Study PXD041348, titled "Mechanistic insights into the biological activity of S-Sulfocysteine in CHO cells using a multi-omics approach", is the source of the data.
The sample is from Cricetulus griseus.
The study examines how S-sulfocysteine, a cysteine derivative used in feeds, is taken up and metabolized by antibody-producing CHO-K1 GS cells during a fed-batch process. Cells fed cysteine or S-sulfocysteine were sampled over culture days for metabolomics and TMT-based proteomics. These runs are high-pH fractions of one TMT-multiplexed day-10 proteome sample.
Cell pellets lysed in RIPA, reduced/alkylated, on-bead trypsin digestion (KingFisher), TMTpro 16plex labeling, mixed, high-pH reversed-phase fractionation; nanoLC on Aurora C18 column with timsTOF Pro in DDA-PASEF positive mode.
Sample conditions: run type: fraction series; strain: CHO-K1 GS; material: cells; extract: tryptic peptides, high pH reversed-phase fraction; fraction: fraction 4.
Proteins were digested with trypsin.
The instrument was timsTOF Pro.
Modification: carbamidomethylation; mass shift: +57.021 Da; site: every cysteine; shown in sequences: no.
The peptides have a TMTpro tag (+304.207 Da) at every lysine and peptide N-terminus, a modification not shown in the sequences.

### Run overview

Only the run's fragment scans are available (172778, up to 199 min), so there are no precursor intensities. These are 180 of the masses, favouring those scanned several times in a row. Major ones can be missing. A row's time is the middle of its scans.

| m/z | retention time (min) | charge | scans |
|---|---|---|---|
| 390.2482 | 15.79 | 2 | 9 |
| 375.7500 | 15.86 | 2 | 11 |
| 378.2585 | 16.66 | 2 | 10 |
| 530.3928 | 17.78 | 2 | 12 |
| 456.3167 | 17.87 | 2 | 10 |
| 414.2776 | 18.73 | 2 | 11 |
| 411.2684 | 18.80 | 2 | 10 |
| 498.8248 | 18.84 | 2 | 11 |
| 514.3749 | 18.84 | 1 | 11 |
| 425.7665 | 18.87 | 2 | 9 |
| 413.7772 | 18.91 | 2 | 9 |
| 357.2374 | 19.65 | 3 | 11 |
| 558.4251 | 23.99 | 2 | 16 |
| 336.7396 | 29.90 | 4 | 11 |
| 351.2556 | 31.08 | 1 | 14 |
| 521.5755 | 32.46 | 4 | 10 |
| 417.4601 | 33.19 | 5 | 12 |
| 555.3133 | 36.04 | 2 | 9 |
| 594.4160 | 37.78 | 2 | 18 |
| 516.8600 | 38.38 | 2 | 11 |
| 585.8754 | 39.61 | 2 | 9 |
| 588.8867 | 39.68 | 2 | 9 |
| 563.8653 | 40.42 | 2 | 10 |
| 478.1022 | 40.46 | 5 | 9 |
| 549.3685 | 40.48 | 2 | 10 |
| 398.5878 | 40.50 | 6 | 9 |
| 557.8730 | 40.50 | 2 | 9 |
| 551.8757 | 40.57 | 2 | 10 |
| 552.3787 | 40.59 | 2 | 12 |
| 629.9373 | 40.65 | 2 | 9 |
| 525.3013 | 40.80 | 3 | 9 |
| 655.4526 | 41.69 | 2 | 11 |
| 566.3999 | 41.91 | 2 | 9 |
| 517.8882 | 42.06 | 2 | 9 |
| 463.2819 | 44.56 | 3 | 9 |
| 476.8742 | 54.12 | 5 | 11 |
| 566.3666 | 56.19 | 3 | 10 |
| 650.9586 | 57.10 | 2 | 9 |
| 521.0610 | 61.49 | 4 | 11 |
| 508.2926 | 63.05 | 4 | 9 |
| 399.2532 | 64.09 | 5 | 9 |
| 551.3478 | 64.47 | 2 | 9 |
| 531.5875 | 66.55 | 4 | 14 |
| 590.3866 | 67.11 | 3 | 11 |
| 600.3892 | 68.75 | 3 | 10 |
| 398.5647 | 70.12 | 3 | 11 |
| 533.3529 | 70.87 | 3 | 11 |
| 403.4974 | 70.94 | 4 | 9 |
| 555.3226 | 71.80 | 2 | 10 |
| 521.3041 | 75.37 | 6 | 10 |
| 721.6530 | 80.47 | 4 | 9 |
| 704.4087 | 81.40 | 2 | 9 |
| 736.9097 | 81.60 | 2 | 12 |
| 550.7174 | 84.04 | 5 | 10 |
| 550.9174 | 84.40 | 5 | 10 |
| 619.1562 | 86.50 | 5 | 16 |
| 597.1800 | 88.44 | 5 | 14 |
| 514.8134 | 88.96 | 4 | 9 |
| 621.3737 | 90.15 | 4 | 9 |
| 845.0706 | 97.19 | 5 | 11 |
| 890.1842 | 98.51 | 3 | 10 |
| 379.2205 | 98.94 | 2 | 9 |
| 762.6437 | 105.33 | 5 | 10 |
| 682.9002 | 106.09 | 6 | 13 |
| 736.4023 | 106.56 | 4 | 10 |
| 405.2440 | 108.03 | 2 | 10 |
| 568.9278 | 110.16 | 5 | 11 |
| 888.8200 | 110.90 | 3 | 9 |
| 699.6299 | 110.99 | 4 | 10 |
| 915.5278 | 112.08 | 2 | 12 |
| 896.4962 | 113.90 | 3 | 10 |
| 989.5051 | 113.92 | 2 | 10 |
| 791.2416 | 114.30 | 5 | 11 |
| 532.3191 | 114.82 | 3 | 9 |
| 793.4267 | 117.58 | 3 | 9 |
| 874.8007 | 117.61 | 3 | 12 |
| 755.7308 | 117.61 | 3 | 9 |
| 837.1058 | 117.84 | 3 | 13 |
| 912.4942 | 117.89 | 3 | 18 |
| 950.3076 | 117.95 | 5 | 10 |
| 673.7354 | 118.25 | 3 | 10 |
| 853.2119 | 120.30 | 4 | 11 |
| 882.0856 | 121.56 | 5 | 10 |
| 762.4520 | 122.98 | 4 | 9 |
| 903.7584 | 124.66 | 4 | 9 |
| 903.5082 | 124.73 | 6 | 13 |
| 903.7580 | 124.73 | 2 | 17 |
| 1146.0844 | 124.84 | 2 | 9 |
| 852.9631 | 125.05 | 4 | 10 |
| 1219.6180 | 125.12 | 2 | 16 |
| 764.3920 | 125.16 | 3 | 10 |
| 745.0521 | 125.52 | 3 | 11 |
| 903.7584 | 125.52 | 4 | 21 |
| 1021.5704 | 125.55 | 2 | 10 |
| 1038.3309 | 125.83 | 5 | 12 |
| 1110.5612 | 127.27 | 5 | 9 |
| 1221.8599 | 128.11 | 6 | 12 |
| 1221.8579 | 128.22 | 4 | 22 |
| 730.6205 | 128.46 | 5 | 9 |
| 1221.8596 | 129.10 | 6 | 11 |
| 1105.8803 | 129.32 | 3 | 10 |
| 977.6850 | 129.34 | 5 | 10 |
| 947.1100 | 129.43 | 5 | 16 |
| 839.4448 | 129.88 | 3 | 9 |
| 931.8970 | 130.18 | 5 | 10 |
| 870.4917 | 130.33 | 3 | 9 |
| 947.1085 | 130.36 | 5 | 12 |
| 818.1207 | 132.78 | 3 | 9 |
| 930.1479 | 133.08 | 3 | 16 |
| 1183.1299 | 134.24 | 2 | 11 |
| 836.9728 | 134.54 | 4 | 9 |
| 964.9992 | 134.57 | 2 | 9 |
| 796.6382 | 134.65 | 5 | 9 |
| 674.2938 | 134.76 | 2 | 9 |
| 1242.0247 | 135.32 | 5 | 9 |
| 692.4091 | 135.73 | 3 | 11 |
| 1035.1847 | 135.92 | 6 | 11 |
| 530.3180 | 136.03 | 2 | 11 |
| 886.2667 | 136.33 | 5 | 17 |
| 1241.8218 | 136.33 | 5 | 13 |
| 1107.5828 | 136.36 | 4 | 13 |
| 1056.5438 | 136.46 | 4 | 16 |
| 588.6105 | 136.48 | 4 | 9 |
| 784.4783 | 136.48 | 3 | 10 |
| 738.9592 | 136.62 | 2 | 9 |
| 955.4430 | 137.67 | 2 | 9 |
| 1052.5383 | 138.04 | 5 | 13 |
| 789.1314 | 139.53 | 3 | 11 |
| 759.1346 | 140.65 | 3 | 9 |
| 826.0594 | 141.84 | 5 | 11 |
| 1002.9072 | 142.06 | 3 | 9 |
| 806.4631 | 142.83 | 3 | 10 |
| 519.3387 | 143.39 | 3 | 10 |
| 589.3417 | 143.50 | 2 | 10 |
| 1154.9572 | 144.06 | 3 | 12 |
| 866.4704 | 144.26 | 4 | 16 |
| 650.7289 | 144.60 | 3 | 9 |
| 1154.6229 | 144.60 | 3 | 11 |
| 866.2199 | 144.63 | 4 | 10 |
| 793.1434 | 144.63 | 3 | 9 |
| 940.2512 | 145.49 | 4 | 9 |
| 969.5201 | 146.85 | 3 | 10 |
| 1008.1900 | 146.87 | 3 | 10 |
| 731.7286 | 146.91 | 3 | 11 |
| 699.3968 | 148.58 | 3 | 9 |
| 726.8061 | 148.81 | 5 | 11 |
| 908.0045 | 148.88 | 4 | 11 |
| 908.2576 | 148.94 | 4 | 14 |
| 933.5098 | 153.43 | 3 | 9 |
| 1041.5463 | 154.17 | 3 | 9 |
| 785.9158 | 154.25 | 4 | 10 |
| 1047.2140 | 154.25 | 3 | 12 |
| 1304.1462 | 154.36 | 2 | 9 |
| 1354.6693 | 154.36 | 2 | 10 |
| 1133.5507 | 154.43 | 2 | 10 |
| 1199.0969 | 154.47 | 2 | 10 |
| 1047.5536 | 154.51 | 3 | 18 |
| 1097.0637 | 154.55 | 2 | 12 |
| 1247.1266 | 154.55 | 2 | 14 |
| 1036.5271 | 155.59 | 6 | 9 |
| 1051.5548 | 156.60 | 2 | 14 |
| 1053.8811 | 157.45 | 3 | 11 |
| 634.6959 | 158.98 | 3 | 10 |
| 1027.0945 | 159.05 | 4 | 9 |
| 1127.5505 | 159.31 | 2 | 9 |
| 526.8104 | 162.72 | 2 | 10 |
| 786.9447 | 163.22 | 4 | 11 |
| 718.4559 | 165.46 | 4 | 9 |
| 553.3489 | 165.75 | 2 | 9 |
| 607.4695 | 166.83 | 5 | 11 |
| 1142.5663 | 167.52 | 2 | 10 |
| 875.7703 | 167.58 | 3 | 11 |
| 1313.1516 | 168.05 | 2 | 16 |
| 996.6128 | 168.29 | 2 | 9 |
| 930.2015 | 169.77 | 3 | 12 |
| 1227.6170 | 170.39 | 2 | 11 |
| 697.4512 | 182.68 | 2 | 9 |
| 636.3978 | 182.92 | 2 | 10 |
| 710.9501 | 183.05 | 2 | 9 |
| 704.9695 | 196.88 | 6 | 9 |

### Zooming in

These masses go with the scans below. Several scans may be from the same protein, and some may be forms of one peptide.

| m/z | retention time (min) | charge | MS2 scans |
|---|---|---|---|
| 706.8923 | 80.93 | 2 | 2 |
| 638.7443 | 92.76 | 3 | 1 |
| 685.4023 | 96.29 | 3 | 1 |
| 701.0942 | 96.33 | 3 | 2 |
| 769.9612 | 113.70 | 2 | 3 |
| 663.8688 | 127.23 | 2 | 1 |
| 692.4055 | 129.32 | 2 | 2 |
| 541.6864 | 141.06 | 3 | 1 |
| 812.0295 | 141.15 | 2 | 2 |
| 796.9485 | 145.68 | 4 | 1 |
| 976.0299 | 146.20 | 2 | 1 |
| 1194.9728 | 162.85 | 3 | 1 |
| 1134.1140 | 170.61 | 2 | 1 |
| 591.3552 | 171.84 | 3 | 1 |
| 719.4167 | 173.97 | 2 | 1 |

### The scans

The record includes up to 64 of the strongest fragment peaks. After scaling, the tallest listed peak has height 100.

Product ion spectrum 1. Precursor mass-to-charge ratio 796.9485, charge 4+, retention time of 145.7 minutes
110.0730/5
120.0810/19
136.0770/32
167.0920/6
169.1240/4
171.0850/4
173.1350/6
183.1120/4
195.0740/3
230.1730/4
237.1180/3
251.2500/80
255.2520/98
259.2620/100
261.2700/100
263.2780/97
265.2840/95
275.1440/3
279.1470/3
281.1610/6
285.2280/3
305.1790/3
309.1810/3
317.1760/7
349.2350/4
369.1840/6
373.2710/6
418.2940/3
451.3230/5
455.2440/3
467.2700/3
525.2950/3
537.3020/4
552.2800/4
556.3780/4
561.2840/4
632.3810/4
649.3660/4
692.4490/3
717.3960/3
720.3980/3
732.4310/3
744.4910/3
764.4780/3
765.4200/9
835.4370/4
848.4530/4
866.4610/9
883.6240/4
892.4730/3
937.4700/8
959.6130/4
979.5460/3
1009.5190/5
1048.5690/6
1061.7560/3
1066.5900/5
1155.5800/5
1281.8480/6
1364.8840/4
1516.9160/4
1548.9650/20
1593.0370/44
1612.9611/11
Fragment annotation: 451.32 is y1 +K; 883.62 is y2 +K; 556.38 is y4^2 +LD; 1281.85 is y6 +GL; 1612.96 is y9 +PSM[Oxidation]; 537.30 is b2 +MT; 765.42 is b4 +LD; 866.46 is b5 +T; 979.55 is b6 +L; 1066.59 is b7 +S; 1364.88 is y7-64; 1548.97 is y9-64; 632.38 is b3-18; 848.45 is b5-18; 1048.57 is b7-18; 136.08 is Imm-Y
Peptide call: MTLDTLSIYETPSM[Oxidation]GLLDKK
Reliability: 90%

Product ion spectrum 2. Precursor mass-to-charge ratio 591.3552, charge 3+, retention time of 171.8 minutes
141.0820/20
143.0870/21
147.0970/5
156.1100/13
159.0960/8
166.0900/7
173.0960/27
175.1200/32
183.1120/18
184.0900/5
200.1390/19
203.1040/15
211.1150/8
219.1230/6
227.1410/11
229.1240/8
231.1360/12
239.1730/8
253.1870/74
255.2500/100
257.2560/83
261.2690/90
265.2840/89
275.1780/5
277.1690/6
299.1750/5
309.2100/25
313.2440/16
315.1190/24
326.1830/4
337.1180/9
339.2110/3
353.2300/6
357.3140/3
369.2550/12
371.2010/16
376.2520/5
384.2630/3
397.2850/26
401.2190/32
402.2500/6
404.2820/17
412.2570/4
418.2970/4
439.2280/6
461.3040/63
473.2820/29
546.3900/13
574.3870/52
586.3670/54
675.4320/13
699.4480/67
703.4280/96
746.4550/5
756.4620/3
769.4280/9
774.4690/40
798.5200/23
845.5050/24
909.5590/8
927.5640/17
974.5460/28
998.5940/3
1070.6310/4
Fragment annotation: 175.12 is y1 +R; 402.25 is y3 +NL; 473.28 is y4 +A; 586.37 is y5 +L; 699.45 is y6 +L; 798.52 is y7 +V; 927.56 is y8 +E; 998.59 is y9 +A; 404.28 is b1 +V; 461.30 is b2 +G; 574.39 is b3 +I; 703.43 is b4 +E; 774.47 is b5 +A; 845.51 is b6 +A; 974.55 is b7 +E; 909.56 is y8-18; 756.46 is b5-18; 546.39 is a3; 675.43 is a4; 412.26 is int. LLAN
Peptide call: VGIEAAEVLLANLR
Reliability: 99%

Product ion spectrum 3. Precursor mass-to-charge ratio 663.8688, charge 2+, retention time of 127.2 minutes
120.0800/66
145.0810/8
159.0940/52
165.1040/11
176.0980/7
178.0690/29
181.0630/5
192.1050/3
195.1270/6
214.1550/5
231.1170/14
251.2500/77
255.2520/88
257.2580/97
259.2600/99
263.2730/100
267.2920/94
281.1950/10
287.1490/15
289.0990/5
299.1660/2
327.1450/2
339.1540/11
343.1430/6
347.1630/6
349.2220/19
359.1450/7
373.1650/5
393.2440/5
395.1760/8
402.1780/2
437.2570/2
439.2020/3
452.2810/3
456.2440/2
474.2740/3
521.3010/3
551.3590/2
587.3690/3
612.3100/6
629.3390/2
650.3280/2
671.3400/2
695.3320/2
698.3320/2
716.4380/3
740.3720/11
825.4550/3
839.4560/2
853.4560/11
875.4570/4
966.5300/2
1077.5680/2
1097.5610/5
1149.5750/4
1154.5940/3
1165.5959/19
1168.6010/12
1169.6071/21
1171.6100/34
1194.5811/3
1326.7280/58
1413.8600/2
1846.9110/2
Fragment annotation: 474.27 is y3 +LWR; 587.37 is y4 +L; 875.46 is y6 +CQ; 452.28 is b1 +F; 612.31 is b2 +C; 740.37 is b3 +Q; 853.46 is b4 +L; 966.53 is b5 +L; 825.46 is a4; 1326.73 is prec; 120.08 is Imm-F; 159.09 is Imm-W
Peptide call: FCQLLWR
Reliability: 30%

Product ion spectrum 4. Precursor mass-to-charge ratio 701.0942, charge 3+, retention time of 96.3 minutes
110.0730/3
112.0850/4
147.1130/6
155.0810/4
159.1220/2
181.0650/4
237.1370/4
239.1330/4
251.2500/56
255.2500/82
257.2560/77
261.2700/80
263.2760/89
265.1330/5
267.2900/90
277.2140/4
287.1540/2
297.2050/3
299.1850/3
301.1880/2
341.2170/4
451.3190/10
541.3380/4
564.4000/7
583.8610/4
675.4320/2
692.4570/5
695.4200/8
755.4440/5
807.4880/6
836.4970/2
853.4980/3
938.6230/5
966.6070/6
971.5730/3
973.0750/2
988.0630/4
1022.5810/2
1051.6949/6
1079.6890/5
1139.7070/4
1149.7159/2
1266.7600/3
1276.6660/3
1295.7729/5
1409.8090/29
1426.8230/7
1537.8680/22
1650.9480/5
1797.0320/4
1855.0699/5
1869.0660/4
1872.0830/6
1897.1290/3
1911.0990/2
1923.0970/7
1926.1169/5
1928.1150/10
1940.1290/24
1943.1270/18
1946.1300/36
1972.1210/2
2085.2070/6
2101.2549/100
Fragment annotation: 451.32 is y1 +K; 564.40 is y2 +I; 692.46 is y3 +Q; 807.49 is y4 +D; 1022.58 is y6 +SQ; 966.61 is b6; 1079.69 is b7 +L; 583.86 is b8^2 +S; 1409.81 is b10 +QD; 1537.87 is b11 +Q; 1650.95 is b12 +I; 675.43 is y3-17; 541.34 is b2-17; 836.50 is b5-17; 1051.69 is a7; 695.42 is prec-17^3; 2101.25 is prec
Peptide call: PRPPTLLSQDQIK
Reliability: 90%

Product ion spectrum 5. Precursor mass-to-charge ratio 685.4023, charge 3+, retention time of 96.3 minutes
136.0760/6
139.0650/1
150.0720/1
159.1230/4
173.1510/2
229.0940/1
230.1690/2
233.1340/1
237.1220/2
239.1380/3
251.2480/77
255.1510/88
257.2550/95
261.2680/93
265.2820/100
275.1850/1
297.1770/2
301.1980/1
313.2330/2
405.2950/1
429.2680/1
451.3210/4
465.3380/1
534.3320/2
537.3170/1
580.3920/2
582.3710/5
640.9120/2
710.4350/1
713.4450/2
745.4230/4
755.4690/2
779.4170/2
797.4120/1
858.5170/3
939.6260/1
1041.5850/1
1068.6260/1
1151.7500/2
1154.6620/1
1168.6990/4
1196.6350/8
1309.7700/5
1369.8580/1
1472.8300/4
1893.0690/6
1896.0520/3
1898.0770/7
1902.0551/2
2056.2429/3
Fragment annotation: 451.32 is y1 +K; 582.37 is y2 +M; 745.42 is y3 +Y; 858.52 is y4 +L; 534.33 is b4^2; 1309.77 is b6 +EL; 1472.83 is b7 +Y; 136.08 is Imm-Y
Peptide call: KMAQELYMK
Reliability: 80%

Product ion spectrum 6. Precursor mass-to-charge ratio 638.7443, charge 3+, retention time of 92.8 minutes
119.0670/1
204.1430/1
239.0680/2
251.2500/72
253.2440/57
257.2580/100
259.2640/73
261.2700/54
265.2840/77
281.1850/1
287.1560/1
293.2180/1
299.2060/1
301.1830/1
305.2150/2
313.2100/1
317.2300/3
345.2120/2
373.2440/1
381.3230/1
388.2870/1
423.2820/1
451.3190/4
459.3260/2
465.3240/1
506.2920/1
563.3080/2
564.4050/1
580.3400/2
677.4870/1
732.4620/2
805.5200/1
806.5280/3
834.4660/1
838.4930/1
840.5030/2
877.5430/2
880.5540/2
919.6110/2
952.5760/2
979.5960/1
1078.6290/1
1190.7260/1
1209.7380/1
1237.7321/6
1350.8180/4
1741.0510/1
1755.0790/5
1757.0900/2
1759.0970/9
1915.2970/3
Fragment annotation: 451.32 is y1 +K; 564.41 is y2 +I; 677.49 is y3 +L; 806.53 is y4 +E; 919.61 is y5 +I; 506.29 is b2 +SN; 563.31 is b3 +G; 1237.73 is b6 +KIE; 1350.82 is b7 +L; 732.46 is b8^2 +I; 1209.74 is a6; 305.22 is cleaved tag
Peptide call: SNGKIELIK
Reliability: 90%

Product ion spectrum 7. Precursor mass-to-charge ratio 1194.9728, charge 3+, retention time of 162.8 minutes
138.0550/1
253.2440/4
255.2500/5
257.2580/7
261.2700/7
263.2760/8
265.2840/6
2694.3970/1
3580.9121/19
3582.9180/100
Fragment annotation: 2694.40 is b19; 3582.92 is prec
Peptide call: GGTNAEMAPQIDYTMMVFKPIVEK
Reliability: 60%

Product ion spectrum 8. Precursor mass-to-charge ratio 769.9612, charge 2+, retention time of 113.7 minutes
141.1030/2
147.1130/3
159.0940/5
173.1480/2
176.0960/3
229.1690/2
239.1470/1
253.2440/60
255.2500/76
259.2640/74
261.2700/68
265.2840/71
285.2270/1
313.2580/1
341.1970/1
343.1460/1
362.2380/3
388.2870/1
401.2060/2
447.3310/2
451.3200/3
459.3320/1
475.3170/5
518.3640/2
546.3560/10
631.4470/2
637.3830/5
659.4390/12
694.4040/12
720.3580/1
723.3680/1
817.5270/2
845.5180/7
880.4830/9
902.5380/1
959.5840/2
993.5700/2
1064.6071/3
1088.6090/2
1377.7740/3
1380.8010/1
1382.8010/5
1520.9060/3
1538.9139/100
Fragment annotation: 451.32 is y1 +K; 637.38 is y3 +GE; 694.40 is y4 +G; 880.48 is y5 +W; 993.57 is y6 +L; 1064.61 is y7 +A; 362.24 is b1 +G; 475.32 is b2 +I; 546.36 is b3 +A; 659.44 is b4 +L; 845.52 is b5 +W; 902.54 is b6 +G; 1088.61 is b8 +GE; 447.33 is a2; 518.36 is a3; 631.45 is a4; 817.53 is a5; 1538.91 is prec; 159.09 is Imm-W
Peptide call: GIALWGGEK
Reliability: 90%

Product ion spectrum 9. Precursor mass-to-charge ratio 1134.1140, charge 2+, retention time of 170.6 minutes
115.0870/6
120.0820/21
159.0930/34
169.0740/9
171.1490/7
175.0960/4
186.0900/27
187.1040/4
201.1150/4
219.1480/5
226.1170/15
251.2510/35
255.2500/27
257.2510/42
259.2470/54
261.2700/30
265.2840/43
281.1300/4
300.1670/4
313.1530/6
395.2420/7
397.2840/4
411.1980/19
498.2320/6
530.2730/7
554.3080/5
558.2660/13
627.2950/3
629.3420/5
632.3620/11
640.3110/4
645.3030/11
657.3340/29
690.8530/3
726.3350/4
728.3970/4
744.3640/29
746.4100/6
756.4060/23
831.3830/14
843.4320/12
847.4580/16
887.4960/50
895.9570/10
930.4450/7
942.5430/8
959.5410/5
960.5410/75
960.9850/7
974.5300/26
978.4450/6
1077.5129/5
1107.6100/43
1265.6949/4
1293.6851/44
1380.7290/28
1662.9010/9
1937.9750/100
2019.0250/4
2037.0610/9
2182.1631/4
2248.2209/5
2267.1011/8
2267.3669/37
Fragment annotation: 887.50 is y8; 974.53 is y9 +S; 632.36 is b3 +QQA; 746.41 is b4 +N; 847.46 is b5 +T; 960.54 is b6 +I; 1107.61 is b7 +F; 1293.69 is b8 +W; 1380.73 is b9 +S; 1937.98 is b14; 2037.06 is b15 +V; 728.40 is b4-18; 2019.03 is b15-18; 1265.69 is a8; 226.12 is int. PQ; 411.20 is int. PQGQ; 558.27 is int. PQGQF; 657.33 is int. PQGQFV; 120.08 is Imm-F; 159.09 is Imm-W
Peptide call: QQANTIFWSPQGQFVVL
Reliability: 99%

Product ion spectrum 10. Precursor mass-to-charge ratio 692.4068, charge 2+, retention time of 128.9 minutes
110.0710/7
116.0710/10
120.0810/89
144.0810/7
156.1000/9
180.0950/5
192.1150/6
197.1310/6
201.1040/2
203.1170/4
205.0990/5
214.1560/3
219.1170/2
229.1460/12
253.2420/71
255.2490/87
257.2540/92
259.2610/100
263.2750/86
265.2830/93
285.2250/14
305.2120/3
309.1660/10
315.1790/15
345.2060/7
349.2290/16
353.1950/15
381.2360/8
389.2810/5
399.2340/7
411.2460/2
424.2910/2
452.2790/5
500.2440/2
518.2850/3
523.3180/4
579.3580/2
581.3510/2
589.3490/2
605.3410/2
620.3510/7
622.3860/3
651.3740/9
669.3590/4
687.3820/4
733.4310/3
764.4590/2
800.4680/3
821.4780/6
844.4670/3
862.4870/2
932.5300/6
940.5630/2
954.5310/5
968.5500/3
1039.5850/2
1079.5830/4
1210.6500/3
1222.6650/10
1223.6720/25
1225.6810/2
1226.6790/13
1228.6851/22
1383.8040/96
Fragment annotation: 620.35 is y6; 733.43 is y7 +L; 932.53 is y9 +AQ; 452.28 is b1 +F; 523.32 is b2 +A; 651.37 is b3 +Q; 764.46 is b4 +L; 821.48 is b5 +G; 968.55 is b6 +F; 1039.59 is b7 +A; 399.23 is y4-17; 844.47 is y8-17; 1079.58 is b8-17; 424.29 is a1; 1383.80 is prec; 120.08 is Imm-F; 305.21 is cleaved tag
Peptide call: FAQLGFAGLR
Reliability: 90%

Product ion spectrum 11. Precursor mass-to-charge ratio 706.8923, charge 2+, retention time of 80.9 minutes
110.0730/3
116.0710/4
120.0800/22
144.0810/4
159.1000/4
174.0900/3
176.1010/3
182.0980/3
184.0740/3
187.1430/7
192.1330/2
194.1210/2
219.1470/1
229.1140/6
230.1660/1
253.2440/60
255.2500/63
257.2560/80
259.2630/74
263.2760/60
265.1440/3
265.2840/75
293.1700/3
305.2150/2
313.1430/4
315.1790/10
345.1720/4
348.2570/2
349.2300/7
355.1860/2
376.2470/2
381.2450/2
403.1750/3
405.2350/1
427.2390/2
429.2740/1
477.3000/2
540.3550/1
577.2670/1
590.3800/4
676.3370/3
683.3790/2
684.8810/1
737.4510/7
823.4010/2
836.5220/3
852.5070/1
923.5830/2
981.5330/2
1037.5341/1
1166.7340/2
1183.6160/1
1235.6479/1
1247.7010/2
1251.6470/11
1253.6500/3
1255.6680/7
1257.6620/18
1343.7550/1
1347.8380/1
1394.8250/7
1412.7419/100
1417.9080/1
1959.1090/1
Fragment annotation: 577.27 is y5; 676.34 is y6 +V; 823.40 is y7 +F; 1037.53 is y9 +TL; 376.25 is b1 +A; 477.30 is b2 +T; 590.38 is b3 +L; 737.45 is b4 +F; 836.52 is b5 +V; 348.26 is a1; 120.08 is Imm-F; 305.22 is cleaved tag
Peptide call: ATLFVSNNSR
Reliability: 90%

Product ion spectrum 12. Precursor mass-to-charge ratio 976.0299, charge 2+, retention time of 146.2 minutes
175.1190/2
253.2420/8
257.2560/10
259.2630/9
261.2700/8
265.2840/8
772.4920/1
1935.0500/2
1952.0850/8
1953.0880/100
Fragment annotation: -
Peptide call: no reliable match

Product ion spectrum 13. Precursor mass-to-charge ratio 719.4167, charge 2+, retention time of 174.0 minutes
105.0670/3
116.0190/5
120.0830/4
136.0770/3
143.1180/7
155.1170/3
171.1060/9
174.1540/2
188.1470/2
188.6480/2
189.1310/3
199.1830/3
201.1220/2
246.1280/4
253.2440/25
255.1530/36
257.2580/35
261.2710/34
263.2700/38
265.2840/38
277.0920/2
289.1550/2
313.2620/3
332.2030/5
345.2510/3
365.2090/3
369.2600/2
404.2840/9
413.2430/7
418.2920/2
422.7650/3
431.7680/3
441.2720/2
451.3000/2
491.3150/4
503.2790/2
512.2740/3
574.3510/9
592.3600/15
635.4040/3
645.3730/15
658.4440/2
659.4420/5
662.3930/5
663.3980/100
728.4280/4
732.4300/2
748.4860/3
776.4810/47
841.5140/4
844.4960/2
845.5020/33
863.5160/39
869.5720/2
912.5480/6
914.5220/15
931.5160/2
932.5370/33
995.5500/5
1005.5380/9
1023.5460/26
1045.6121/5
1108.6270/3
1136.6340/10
Fragment annotation: 404.28 is b1 +V; 491.32 is b2 +S; 592.36 is b3 +T; 663.40 is b4 +A; 776.48 is b5 +L; 863.52 is b6 +S; 1023.55 is b7 +C; 1136.63 is b8 +L; 574.35 is b3-18; 845.50 is b6-18; 1005.54 is b7-18; 635.40 is a4; 748.49 is a5; 995.55 is a7; 201.12 is int. LS
Peptide call: VSTALSCLLGL
Reliability: 99%

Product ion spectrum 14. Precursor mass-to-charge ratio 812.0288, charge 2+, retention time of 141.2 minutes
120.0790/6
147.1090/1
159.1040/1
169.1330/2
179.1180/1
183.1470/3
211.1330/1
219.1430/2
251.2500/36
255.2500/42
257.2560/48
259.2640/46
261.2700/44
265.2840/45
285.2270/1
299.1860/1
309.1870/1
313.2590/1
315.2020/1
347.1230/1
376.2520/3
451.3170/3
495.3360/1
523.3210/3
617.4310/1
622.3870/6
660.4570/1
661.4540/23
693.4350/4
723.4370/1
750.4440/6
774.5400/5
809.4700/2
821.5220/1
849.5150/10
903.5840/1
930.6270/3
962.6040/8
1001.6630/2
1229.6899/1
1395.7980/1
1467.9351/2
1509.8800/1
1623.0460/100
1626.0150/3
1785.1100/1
Fragment annotation: 451.32 is y1 +K; 661.45 is y3 +PL; 774.54 is y4 +L; 930.63 is y6 +GV; 1001.66 is y7 +A; 376.25 is b1 +A; 523.32 is b2 +F; 622.39 is b3 +V; 693.44 is b4 +A; 750.44 is b5 +G; 849.52 is b6 +V; 962.60 is b7 +L; 821.52 is a6; 1623.05 is prec; 120.08 is Imm-F
Peptide call: AFVAGVLPLK
Reliability: 99%

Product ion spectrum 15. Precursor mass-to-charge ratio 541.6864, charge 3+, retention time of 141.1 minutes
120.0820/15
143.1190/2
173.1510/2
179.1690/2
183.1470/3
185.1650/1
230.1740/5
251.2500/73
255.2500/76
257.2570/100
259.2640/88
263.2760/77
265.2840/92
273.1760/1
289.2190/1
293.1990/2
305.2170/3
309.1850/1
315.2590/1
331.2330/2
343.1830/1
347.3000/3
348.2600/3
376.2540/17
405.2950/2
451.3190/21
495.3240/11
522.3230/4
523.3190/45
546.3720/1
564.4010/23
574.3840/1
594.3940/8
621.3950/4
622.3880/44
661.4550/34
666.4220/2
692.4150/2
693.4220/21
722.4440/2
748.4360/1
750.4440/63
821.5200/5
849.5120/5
The same neutral mass as scan 14, in a different charge state and at about the same time. The peaks in common include that scan's b1, b2, b3, b4, b5, b6, y1 and y3.
Fragment annotation: 451.32 is y1 +K; 564.40 is y2 +L; 661.46 is y3 +P; 331.23 is y3^2; 376.25 is b1 +A; 523.32 is b2 +F; 622.39 is b3 +V; 693.42 is b4 +A; 750.44 is b5 +G; 849.51 is b6 +V; 348.26 is a1; 495.32 is a2; 594.39 is a3; 821.52 is a6; 120.08 is Imm-F
Peptide call: AFVAGVLPLK
Reliability: 99%

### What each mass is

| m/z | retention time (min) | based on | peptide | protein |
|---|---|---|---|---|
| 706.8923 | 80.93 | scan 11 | ATLFVSNNSR | Pdxp |
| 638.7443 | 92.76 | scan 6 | SNGKIELIK | Eif3b |
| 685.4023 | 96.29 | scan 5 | KMAQELYMK (uncertain) | Eif3b, if the peptide is right |
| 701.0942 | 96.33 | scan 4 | PRPPTLLSQDQIK | Eif3b |
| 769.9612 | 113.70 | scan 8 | GIALWGGEK | Eif3b |
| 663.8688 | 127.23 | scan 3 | FCQLLWR (only a guess) | Eif3b, if the peptide is right |
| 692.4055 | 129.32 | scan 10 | FAQLGFAGLR | Pdxp |
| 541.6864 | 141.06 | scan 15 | AFVAGVLPLK | RNA 3'-terminal phosphate cyclase (A0A9J7F9S2) |
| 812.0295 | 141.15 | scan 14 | AFVAGVLPLK | RNA 3'-terminal phosphate cyclase (A0A9J7F9S2) |
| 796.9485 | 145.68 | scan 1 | MTLDTLSIYETPSM[Oxidation]GLLDKK | Eif3b |
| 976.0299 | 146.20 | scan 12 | unknown | - |
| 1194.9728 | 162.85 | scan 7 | GGTNAEMAPQIDYTMMVFKPIVEK (uncertain) | RNA 3'-terminal phosphate cyclase (A0A9J7F9S2), if the peptide is right |
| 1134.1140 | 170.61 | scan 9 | QQANTIFWSPQGQFVVL | Eif3b |
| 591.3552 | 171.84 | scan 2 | VGIEAAEVLLANLR | RNA 3'-terminal phosphate cyclase (A0A9J7F9S2) |
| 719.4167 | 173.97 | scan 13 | VSTALSCLLGL | RNA 3'-terminal phosphate cyclase (A0A9J7F9S2) |

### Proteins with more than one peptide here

- Scans 1, 4, 6, 8 and 9: 5 peptides of Eukaryotic translation initiation factor 3 subunit B (Eif3b, A0A3L7HQ14). These scans cover residues 343-351, 428-447, 583-591, 596-612 and 693-705 of its 801 residues. Scans 3 and 5 may belong here too.
- Scans 2, 13, 14 and 15: 3 peptides of RNA 3'-terminal phosphate cyclase (LOC100760159, A0A9J7F9S2). These scans cover residues 22-32, 196-205 and 273-286 of its 366 residues. Scan 7 may belong here too.
- Scans 10 and 11: 2 peptides of Chronophin (Pdxp, A0A3L7I513). These scans cover residues 53-62 and 72-81 of its 293 residues.